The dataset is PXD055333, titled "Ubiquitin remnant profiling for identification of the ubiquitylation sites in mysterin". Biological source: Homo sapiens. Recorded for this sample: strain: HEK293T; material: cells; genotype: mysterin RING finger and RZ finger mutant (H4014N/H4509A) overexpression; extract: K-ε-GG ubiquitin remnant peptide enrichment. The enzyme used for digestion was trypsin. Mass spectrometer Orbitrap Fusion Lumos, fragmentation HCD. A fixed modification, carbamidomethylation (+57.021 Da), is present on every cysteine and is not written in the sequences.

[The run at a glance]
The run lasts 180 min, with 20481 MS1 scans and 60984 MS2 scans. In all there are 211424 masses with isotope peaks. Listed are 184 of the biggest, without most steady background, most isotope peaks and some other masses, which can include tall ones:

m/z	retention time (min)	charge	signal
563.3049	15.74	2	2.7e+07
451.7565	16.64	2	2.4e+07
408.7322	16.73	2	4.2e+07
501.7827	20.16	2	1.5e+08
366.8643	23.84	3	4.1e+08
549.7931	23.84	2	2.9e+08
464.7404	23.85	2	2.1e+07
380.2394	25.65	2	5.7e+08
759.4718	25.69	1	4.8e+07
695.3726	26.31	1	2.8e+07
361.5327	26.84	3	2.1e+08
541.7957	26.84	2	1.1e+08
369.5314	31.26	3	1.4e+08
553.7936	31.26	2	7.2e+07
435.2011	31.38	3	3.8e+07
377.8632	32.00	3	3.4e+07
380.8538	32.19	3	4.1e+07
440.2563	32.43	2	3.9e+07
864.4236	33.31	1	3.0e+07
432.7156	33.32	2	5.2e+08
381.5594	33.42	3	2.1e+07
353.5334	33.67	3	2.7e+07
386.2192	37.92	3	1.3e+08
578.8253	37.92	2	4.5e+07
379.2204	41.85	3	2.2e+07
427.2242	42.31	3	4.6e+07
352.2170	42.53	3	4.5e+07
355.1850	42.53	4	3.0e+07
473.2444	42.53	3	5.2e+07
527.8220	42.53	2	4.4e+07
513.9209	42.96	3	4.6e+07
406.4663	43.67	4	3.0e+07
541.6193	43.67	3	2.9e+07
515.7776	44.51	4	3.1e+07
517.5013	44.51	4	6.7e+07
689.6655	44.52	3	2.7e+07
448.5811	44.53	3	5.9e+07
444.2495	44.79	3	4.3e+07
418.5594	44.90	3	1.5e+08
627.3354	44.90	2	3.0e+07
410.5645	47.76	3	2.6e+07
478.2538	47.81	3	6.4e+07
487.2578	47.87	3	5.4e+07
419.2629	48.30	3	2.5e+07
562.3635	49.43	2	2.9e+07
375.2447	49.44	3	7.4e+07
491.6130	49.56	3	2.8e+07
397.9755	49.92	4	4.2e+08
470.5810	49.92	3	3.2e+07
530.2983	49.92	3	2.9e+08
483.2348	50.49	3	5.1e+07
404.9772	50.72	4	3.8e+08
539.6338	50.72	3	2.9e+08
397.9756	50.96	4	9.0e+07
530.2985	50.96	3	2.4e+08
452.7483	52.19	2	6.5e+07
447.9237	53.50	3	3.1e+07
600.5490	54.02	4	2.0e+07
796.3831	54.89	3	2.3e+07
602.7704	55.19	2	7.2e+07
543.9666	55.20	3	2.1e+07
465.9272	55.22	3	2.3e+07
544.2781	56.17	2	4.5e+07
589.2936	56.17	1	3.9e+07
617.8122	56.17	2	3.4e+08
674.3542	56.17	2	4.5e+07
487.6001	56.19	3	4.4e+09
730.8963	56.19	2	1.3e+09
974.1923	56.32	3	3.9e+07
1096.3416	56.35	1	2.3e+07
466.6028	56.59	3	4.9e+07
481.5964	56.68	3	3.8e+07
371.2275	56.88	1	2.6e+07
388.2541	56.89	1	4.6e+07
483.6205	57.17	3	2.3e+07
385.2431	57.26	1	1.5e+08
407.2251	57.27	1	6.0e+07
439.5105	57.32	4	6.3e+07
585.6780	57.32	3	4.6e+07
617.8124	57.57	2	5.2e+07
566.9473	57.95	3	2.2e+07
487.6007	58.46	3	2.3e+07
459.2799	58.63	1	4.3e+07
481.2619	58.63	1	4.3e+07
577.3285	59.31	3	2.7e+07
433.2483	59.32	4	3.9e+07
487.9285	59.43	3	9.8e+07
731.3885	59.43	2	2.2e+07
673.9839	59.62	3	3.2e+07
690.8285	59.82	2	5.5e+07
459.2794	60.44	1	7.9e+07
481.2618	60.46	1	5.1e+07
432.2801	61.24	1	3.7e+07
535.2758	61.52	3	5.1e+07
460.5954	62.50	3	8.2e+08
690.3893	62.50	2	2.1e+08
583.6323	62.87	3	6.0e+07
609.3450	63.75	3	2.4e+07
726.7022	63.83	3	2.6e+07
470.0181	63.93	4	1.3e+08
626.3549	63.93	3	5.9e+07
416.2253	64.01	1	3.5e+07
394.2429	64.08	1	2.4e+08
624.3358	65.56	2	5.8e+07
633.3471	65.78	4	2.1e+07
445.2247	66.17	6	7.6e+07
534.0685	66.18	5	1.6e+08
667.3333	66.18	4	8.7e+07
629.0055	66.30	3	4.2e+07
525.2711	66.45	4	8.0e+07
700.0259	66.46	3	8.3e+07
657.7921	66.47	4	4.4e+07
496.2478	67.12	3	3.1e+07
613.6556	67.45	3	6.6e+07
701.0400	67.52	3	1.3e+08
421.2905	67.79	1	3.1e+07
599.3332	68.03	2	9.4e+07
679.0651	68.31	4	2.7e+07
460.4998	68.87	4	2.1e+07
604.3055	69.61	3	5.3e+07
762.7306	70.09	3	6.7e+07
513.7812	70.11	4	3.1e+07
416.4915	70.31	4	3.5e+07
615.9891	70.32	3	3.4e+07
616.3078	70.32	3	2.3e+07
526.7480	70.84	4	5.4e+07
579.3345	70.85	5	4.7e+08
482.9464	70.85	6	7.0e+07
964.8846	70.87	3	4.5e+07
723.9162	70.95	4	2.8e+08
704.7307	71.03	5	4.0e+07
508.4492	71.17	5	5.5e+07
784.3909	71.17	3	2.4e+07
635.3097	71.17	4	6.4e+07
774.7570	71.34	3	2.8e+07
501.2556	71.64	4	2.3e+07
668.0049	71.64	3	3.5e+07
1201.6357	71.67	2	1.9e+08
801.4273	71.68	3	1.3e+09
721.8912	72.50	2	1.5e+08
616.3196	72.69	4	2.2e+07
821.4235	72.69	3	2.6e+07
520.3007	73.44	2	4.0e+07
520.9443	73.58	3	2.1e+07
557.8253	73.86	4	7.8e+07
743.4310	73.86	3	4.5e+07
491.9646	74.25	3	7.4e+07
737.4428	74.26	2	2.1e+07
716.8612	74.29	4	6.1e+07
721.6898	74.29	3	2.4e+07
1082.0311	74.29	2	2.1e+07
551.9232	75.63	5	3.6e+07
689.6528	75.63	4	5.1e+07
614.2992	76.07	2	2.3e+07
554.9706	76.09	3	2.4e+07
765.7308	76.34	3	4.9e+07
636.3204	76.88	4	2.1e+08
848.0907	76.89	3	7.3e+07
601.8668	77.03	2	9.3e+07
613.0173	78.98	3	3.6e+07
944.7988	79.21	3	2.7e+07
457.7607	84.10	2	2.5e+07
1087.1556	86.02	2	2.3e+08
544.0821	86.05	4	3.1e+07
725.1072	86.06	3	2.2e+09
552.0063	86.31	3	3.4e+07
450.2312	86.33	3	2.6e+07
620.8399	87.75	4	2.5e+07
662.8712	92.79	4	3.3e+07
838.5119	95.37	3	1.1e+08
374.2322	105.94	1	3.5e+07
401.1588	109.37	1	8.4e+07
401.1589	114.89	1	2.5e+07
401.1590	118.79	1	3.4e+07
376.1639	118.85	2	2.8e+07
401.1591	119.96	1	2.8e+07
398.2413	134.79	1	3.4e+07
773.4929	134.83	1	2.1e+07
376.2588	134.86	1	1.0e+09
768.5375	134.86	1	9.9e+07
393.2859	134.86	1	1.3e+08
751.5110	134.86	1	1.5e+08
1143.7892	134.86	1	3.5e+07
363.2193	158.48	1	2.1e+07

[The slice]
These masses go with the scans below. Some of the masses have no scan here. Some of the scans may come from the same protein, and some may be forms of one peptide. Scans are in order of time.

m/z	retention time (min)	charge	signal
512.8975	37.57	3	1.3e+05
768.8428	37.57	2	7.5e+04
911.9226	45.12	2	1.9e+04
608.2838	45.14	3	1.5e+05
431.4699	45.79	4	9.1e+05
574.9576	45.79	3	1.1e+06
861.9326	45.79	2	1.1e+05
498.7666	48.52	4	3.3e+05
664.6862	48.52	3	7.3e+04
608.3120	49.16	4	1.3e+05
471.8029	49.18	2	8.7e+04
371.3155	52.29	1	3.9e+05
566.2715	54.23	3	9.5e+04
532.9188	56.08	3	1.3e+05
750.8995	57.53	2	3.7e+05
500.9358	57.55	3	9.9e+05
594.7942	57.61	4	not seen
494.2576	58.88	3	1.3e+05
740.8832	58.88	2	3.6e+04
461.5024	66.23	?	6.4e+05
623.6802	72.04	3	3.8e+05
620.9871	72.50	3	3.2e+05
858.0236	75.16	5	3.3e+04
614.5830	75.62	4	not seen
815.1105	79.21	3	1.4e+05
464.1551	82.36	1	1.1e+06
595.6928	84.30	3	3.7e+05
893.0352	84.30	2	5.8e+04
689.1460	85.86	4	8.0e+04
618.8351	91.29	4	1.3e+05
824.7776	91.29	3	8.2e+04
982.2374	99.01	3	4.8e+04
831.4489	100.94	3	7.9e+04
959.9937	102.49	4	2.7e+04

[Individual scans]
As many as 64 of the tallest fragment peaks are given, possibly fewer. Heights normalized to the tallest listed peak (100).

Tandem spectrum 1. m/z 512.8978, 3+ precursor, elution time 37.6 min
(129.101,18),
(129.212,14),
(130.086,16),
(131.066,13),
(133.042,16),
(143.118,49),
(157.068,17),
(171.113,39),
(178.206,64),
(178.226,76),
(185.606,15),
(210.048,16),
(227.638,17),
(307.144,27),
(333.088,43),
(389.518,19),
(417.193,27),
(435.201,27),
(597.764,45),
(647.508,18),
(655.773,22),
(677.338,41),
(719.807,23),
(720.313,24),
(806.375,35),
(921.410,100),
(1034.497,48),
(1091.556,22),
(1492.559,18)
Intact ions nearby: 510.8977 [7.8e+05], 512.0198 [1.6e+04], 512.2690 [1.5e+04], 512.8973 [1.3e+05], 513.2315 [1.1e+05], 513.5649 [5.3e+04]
Top candidate: VAGDCLDEK[GG]QCK
Reliability: 0.99
Peak annotations: 129.10 y1-H2O, 130.09 y1-NH3, 133.04 immonium C(cam), 143.12 a2, 171.11 b2, 307.14 y2, 333.09 GDC internal, 417.19 y3-H2O, 435.20 y3, 597.76 y8^2, 677.34 y4, 806.38 y5, 921.41 y6, 1034.50 y7

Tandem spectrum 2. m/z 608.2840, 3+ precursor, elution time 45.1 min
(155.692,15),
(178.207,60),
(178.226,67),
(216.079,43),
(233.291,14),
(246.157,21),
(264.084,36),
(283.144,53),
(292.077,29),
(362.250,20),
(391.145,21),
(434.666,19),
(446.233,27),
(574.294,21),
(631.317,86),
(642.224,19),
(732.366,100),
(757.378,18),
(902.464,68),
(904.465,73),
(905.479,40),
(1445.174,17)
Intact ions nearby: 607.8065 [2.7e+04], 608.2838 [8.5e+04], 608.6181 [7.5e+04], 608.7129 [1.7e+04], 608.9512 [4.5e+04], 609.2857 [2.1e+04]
Top candidate: CMVCQK[GG]GLTGQAEAR
Reliability: 0.99
Peak annotations: 246.16 y2, 264.08 a2, 292.08 b2, 391.15 b3, 446.23 y4, 574.29 y5, 631.32 y6, 732.37 y7, 757.38 y13-H2O^2, 902.46 y9

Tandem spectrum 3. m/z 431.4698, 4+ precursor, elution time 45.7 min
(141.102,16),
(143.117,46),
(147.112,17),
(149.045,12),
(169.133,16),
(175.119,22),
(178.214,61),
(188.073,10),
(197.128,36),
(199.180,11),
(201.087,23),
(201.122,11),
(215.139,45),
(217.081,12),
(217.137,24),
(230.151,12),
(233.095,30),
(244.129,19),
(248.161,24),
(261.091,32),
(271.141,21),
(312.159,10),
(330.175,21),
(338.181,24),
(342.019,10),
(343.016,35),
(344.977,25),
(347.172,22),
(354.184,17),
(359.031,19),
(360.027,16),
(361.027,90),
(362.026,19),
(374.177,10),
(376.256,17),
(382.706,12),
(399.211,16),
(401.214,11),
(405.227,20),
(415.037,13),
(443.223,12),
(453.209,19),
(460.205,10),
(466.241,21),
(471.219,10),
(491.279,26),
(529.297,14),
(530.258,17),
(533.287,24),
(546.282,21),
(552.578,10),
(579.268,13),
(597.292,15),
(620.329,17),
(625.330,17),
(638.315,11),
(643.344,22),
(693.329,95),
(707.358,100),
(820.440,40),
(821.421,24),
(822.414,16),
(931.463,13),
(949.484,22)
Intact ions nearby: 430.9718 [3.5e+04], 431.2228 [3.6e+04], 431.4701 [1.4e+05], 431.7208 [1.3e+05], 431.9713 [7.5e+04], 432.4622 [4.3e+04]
Top candidate: SK[GG]AELMEISEDKTK
Reliability: 0.99
Peak annotations: 147.11 y1, 230.15 y2-H2O, 248.16 y2, 330.18 b2, 354.18 y6^2, 374.18 ELM internal, 376.26 y3, 401.21 b3, 443.22 K[GG]AE internal, 460.21 SEDK internal, 466.24 y8-H2O^2, 491.28 y4, 530.26 b4, 620.33 y5, 625.33 b5-H2O, 643.34 b5, 707.36 y6, 820.44 y7, 931.46 y8-H2O, 949.48 y8

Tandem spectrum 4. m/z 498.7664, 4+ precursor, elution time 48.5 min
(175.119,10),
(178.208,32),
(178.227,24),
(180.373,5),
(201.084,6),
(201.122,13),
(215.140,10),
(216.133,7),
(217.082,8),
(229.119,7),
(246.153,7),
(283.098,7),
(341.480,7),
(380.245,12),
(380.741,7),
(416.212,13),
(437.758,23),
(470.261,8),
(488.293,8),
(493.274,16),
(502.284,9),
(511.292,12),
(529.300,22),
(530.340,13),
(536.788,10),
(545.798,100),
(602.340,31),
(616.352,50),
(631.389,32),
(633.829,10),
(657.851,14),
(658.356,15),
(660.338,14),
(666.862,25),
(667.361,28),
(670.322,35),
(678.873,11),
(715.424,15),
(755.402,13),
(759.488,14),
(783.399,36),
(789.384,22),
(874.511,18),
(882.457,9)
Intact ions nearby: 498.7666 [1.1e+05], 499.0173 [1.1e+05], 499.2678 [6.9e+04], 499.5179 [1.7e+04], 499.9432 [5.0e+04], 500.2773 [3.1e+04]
Top candidate: SKAELMEISEDKTK[GG]IR
Reliability: 0.98
Peak annotations: 175.12 y1, 201.12 IS internal, 216.13 b2, 217.08 SE internal, 380.25 y5^2, 416.21 b4, 437.76 y6^2, 493.27 y7-H2O^2, 502.28 y7^2, 511.29 b5-H2O, 529.30 b5, 530.34 y3, 536.79 y8-H2O^2, 545.80 y8^2, 602.34 y9^2, 631.39 y4, 657.85 y10-H2O^2, 658.36 y10-NH3^2, 660.34 b6, 666.86 y10^2, 667.36 y10^2 M+1, 759.49 y5, 789.38 b7, 874.51 y6

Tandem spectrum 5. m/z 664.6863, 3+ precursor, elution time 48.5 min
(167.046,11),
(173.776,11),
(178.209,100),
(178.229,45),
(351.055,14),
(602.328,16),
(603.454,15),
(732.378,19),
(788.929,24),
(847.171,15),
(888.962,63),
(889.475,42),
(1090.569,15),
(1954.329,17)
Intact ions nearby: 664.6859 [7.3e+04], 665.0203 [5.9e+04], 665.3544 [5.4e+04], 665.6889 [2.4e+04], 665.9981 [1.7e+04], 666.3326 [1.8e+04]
Top candidate: SKAELMEISEDK[GG]TKIR
Reliability: 0.45
Not ruled out: SKAELMEISEDKTK[GG]IR (0.45)
Peak annotations for the first candidate: 602.33 y9^2, 732.38 y11^2, 788.93 y12^2, 888.96 y14^2, 1090.57 y8

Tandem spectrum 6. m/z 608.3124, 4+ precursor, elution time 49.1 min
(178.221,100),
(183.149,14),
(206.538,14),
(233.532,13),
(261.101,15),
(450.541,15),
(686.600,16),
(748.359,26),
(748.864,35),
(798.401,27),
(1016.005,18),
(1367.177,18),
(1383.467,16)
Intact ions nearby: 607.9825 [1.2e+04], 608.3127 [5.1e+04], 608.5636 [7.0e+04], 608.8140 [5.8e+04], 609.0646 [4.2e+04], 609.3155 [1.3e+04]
Top candidate: SPSKPLPEVTDEYK[GG]NDVKNR
Reliability: 0.35
Not ruled out: SPSKPLPEVTDEYKNDVK[GG]NR (0.25)
Peak annotations for the first candidate: 748.36 y11^2, 748.86 y11^2 M+1, 1016.01 y16^2

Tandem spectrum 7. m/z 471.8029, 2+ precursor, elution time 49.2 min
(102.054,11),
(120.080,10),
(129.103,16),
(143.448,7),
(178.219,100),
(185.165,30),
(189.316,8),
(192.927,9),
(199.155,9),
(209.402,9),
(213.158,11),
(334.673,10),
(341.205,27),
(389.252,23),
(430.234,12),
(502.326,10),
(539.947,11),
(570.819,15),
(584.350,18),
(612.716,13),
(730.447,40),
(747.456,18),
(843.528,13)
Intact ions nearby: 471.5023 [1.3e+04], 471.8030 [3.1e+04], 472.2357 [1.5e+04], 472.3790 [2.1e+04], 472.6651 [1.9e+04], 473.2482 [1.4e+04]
Top candidate: VLDILK[GG]K
Reliability: 0.75
Peak annotations: 129.10 y1-H2O, 185.17 a2, 213.16 b2, 389.25 y2, 502.33 y3, 730.45 y5, 843.53 y6

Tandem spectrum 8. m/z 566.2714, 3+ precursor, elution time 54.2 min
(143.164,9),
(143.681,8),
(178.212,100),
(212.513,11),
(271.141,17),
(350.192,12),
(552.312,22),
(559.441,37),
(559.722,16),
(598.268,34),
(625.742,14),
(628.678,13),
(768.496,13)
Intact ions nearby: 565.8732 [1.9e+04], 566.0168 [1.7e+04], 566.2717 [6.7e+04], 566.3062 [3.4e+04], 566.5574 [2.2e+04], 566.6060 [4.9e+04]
Top candidate: DIHMTPSTDFYK[GG]K
Reliability: 0.80
Not ruled out: DIHMTPSTDFYKK[GG] (0.10)
Peak annotations for the first candidate: 350.19 y4^2, 552.31 y3, 598.27 b5

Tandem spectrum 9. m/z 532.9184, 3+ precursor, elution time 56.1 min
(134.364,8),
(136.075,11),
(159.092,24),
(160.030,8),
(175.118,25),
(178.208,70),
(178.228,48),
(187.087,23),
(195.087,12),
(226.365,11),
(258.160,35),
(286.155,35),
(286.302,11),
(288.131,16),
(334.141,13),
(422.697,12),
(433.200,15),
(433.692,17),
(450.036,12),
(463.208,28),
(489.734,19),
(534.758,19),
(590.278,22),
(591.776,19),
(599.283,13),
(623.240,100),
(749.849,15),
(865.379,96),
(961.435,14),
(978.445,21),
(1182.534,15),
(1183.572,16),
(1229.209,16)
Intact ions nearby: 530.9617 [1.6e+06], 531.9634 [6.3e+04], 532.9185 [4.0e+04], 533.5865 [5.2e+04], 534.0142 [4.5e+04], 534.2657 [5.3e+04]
Top candidate: VWEGFIK[GG]CCQR
Reliability: 0.99
Peak annotations: 159.09 immonium W, 175.12 y1, 258.16 a2, 286.16 b2, 334.14 EGF internal, 433.20 y5^2, 463.21 y3, 489.73 y6^2, 591.78 y8^2, 623.24 y4, 865.38 y5, 961.44 y6-NH3, 978.45 y6, 1182.53 y8

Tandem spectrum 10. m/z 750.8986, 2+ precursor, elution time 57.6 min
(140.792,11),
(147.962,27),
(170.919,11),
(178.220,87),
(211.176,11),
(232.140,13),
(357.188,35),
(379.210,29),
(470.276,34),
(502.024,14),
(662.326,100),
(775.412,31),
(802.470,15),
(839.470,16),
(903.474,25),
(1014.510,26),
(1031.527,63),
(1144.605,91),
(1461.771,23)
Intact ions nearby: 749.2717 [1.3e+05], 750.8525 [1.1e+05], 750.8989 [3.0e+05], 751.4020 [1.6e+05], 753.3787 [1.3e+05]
Top candidate: NK[GG]LQQLPADFGR
Reliability: 0.99
Peak annotations: 232.14 y2, 357.19 b2, 379.21 y3, 470.28 b3, 662.33 y6, 775.41 y7, 839.47 b6, 903.47 y8, 1014.51 y9-NH3, 1031.53 y9, 1144.61 y10

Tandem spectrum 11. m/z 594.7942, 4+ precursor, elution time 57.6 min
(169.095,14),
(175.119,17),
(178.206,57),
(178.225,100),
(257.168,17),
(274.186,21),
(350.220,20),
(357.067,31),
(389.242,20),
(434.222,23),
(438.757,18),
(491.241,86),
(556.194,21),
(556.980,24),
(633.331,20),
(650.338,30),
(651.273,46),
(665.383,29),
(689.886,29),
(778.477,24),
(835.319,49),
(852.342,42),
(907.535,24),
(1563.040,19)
Top candidate: VIHVAGK[GG]ETTNIFSNCGCVR
Reliability: 0.90
Peak annotations: 175.12 y1, 274.19 y2, 350.22 b3, 434.22 y3, 491.24 y4, 651.27 y5, 835.32 y7-NH3, 852.34 y7

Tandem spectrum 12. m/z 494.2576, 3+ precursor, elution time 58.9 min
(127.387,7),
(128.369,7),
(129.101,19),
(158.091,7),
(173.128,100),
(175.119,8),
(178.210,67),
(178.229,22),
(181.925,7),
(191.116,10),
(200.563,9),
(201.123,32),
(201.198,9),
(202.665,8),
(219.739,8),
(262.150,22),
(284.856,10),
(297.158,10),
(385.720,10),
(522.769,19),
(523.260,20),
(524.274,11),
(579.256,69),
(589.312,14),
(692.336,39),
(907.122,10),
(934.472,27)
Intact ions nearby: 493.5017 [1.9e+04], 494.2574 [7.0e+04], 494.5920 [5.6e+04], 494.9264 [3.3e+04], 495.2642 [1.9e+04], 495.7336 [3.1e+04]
Top candidate: SLAFQK[GG]LGMESR
Reliability: 0.99
Peak annotations: 158.09 y1-NH3, 173.13 a2, 175.12 y1, 201.12 b2, 262.15 y2, 522.77 y8-H2O^2, 523.26 y8-NH3^2, 579.26 y5, 589.31 AFQK[GG] internal, 692.34 y6, 934.47 y7

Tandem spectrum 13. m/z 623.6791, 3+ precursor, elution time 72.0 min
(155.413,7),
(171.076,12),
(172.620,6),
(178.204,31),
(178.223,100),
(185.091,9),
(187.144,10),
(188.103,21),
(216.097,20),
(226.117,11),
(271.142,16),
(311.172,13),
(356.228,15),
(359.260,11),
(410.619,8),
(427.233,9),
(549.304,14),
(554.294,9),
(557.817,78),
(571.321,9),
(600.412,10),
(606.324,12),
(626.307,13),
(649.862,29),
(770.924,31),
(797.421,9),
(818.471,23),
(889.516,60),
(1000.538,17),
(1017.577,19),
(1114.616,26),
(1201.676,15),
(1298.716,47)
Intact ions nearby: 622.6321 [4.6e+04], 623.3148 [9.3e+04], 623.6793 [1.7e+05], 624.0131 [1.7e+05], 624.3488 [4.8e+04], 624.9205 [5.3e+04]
Top candidate: unidentified

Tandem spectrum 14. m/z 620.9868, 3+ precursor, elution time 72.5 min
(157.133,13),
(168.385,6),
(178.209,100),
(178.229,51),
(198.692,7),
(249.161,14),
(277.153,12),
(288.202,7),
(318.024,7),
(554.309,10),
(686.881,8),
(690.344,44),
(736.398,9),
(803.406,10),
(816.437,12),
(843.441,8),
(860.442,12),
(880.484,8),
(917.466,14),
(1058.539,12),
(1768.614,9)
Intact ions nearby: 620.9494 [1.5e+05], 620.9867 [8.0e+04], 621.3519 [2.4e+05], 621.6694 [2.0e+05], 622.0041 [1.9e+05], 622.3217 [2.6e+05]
Top candidate: CK[GG]LLDVTGGLGTDELR
Reliability: 0.90
Peak annotations: 288.20 y2, 690.34 y6, 843.44 b6, 860.44 y8, 917.47 y9, 1058.54 b9

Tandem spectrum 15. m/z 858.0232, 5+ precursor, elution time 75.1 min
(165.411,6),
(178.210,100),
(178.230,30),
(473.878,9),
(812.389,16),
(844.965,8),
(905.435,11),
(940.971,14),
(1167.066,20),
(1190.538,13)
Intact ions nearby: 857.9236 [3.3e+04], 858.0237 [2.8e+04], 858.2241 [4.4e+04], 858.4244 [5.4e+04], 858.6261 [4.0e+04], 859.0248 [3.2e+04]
Top candidate: VILDYNTAHNK[GG]VALSECYTVASVAEMPQNYRPHPQR
Reliability: 0.60
Peak annotations: 812.39 y13^2, 905.44 y15^2, 940.97 y16^2

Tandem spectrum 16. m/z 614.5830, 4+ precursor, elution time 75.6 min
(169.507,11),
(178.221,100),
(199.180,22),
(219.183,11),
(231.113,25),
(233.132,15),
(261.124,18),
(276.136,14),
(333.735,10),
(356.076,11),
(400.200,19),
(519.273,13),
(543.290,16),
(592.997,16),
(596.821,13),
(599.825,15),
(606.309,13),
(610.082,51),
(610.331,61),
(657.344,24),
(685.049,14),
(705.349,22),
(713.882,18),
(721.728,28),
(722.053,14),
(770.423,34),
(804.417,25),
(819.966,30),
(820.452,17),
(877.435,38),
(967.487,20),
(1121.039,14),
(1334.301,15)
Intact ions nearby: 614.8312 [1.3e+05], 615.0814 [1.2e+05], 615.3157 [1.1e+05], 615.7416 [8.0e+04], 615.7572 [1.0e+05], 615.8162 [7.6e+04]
Top candidate: QFQYLHVLLDLSSHEKDKVR
Reliability: 0.90
Peak annotations: 276.14 b2, 400.20 b6-H2O^2, 543.29 y9^2, 599.83 y10^2, 610.08 precursor-H2O^4, 610.33 precursor-NH3^4, 657.34 y11^2, 713.88 y12^2, 770.42 y13^2, 819.97 y14^2

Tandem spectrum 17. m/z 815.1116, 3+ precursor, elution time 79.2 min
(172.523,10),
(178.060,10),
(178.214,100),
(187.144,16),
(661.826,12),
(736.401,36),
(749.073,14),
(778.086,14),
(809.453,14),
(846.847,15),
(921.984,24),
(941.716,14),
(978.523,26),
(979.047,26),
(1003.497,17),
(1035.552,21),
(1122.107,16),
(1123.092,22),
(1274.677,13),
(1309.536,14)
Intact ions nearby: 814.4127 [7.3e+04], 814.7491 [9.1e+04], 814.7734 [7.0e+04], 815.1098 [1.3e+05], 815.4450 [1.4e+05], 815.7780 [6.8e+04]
Top candidate: LSSSIIHEIDSILGNKPYSK[GG]K
Reliability: 0.80
Not ruled out: LSSSIIHEIDSILGNKPYSKK[GG] (0.05)
Peak annotations for the first candidate: 736.40 y5, 921.98 y15^2, 978.52 y7, 1035.55 y8, 1122.11 y19^2

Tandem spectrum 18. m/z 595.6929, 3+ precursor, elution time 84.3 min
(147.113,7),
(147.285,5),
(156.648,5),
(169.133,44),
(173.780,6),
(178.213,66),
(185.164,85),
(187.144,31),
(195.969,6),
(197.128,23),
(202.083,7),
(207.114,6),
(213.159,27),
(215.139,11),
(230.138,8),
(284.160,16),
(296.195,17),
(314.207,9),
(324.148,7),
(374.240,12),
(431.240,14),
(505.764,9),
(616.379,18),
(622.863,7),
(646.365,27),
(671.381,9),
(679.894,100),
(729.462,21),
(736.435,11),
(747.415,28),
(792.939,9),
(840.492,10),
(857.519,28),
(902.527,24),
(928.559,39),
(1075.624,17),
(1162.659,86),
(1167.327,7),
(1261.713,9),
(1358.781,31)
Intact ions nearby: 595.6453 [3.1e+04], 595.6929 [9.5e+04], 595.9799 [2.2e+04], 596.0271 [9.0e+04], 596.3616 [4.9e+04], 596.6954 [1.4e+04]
Top candidate: LVTLPVSFAQLK[GG]NLK
Reliability: 0.99
Peak annotations: 147.11 y1, 169.13 PV-CO internal, 185.16 a2, 187.14 TL-CO internal, 197.13 PV internal, 213.16 b2, 215.14 TL internal, 284.16 PVS internal, 296.20 b3-H2O, 314.21 b3, 374.24 y3, 616.38 y4, 671.38 y11-NH3^2, 679.89 y11^2, 729.46 y5, 736.44 y12^2, 840.49 y6-NH3, 857.52 b8, 928.56 b9, 1075.62 y8, 1162.66 y9, 1358.78 y11

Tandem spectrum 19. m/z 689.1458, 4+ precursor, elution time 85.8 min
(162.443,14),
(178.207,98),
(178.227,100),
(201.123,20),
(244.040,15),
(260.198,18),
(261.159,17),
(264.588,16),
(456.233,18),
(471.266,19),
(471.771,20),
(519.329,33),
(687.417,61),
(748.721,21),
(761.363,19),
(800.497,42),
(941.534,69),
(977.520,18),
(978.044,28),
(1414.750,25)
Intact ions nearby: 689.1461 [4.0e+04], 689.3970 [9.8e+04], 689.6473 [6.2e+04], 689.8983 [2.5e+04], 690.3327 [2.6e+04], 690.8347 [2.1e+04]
Top candidate: KPPPVPALPSK[GG]LPTFGAPEQLVDLK
Reliability: 0.90
Peak annotations: 260.20 y2, 471.27 y8^2, 471.77 y8^2 M+1, 519.33 b5, 687.42 b7, 800.50 b8, 941.53 y8, 977.52 y17^2, 1414.75 y13

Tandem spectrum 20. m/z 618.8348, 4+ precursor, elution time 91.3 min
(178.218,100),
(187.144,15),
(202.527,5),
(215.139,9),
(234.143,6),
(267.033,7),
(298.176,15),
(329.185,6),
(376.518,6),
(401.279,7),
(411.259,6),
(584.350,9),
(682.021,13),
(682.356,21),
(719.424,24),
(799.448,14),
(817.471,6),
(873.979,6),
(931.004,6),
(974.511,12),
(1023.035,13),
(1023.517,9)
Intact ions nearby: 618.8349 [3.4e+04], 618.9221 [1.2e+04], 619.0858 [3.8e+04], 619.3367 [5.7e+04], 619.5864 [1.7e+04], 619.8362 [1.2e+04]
Top candidate: LTTLPSDFCGLTHLVK[GG]LDLSK
Reliability: 0.90
Peak annotations: 187.14 a2, 215.14 b2, 234.14 y2, 298.18 b3-H2O, 411.26 b4-H2O, 682.02 y17^3, 682.36 y17^3 M+1, 719.42 y12^2, 799.45 y13^2, 817.47 y6

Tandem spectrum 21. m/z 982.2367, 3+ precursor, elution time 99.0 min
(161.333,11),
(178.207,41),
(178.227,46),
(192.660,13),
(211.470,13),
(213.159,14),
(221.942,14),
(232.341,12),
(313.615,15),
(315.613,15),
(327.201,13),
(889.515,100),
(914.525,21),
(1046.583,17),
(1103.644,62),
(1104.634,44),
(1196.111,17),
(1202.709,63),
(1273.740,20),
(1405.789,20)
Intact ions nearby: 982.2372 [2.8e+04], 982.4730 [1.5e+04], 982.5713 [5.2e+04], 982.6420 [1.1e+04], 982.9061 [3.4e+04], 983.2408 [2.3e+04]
Top candidate: LVNLQHLDLLNNK[GG]LVTLPVSFAQLK
Reliability: 0.90
Peak annotations: 213.16 b2, 327.20 b3, 889.52 y8, 1046.58 b9, 1103.64 y10, 1202.71 y11, 1273.74 b11

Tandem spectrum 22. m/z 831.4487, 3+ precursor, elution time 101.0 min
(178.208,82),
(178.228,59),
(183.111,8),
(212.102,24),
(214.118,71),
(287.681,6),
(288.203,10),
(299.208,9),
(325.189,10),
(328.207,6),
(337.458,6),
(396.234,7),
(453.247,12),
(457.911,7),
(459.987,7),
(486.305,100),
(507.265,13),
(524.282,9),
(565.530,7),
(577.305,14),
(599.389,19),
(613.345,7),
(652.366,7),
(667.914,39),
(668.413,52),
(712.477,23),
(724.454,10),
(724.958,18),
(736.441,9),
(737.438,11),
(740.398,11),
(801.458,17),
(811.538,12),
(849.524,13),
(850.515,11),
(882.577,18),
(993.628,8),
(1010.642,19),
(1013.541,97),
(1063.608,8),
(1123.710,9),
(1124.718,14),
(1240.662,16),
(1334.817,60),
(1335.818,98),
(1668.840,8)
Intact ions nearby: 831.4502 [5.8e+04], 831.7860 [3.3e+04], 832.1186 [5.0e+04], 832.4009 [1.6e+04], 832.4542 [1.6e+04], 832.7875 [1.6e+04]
Top candidate: VPLK[GG]CLAQEVNIPDWIVDLR
Reliability: 0.90
Peak annotations: 288.20 y2, 507.27 y8^2, 577.31 b9^2, 740.40 b12^2, 801.46 y6, 1013.54 y8, 1240.66 y10

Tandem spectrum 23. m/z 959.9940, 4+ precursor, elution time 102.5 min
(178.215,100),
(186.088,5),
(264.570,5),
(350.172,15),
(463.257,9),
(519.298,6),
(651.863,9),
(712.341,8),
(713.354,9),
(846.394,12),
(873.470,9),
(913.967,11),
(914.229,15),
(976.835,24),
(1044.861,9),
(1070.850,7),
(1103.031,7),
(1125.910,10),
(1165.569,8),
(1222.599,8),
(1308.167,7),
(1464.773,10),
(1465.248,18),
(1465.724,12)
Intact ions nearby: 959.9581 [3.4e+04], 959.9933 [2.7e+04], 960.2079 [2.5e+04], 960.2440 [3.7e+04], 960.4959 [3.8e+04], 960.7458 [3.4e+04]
Top candidate: SVYIK[GG]GFPTDATLDDIKEWLEDKGQVLNIQMR
Reliability: 0.40
Not ruled out: SVYIKGFPTDATLDDIK[GG]EWLEDKGQVLNIQMR (0.10); SVYIKGFPTDATLDDIKEWLEDK[GG]GQVLNIQMR (0.10)
Peak annotations for the first candidate: 350.17 b3, 463.26 b4, 976.84 y25^3, 1044.86 y27^3, 1222.60 b10, 1308.17 y22^2

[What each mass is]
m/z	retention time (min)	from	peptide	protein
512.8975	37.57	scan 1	VAGDCLDEK[GG]QCK	LRRC59
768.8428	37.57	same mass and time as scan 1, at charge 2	VAGDCLDEK[GG]QCK	LRRC59
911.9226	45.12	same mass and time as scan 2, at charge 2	CMVCQK[GG]GLTGQAEAR	YOD1
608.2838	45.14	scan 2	CMVCQK[GG]GLTGQAEAR	YOD1
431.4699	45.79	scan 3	SK[GG]AELMEISEDKTK	SSB
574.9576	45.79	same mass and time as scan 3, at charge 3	SK[GG]AELMEISEDKTK	SSB
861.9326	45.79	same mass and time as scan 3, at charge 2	SK[GG]AELMEISEDKTK	SSB
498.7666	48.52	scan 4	SKAELMEISEDKTK[GG]IR	SSB
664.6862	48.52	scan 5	SKAELMEISEDK[GG]TKIR (site uncertain)	SSB
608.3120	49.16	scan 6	SPSKPLPEVTDEYK[GG]NDVKNR (only a guess)	SSB, if the peptide is right
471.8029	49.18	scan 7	VLDILK[GG]K (uncertain)	ATXN10, if the peptide is right
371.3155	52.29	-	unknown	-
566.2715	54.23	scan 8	DIHMTPSTDFYK[GG]K (site uncertain)	SEC24A
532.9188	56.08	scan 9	VWEGFIK[GG]CCQR	SYMPK
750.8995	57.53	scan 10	NK[GG]LQQLPADFGR	LRRC59
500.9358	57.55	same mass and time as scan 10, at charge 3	NK[GG]LQQLPADFGR	LRRC59
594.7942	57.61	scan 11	VIHVAGK[GG]ETTNIFSNCGCVR	ATXN10
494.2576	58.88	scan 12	SLAFQK[GG]LGMESR	HOOK1
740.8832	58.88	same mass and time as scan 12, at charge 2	SLAFQK[GG]LGMESR	HOOK1
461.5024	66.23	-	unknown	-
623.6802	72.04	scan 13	unknown	-
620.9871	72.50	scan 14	CK[GG]LLDVTGGLGTDELR	LAS1L
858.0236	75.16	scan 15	VILDYNTAHNK[GG]VALSECYTVASVAEMPQNYRPHPQR (uncertain)	TRIM25, if the peptide is right
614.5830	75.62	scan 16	QFQYLHVLLDLSSHEKDKVR	SYMPK
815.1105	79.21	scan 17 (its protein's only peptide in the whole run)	LSSSIIHEIDSILGNKPYSK[GG]K (site uncertain)	KCNAB2 (rests on one peptide)
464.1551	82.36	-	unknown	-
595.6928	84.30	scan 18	LVTLPVSFAQLK[GG]NLK	LRRC59
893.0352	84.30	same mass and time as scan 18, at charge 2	LVTLPVSFAQLK[GG]NLK	LRRC59
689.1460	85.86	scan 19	KPPPVPALPSK[GG]LPTFGAPEQLVDLK	TRIM25
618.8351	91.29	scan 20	LTTLPSDFCGLTHLVK[GG]LDLSK	LRRC59
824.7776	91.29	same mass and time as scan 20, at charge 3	LTTLPSDFCGLTHLVK[GG]LDLSK	LRRC59
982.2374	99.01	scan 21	LVNLQHLDLLNNK[GG]LVTLPVSFAQLK	LRRC59
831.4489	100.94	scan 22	VPLK[GG]CLAQEVNIPDWIVDLR	LAS1L
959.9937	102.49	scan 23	SVYIK[GG]GFPTDATLDDIKEWLEDKGQVLNIQMR (only a guess)	SSB, if the peptide is right

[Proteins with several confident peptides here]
- Scans 1, 10, 18, 20 and 21: 5 peptides of Leucine-rich repeat-containing protein 59 (LRRC59, Q96AG4). These scans cover residues 51-111 and 127-138 of its 307 residues.
- Scans 3, 4 and 5: 2 peptides of Lupus La protein (SSB, P05455). These scans cover residues 75-90 of its 408 residues. Scans 6 and 23 may belong here too.
- Scans 9 and 16: 2 peptides of Symplekin (SYMPK, Q92797). These scans cover residues 710-729 and 1034-1044 of its 1274 residues.
- Scans 14 and 22: 2 peptides of Ribosomal biogenesis protein LAS1L (LAS1L, Q9Y4W2). These scans cover residues 97-112 and 136-155 of its 734 residues.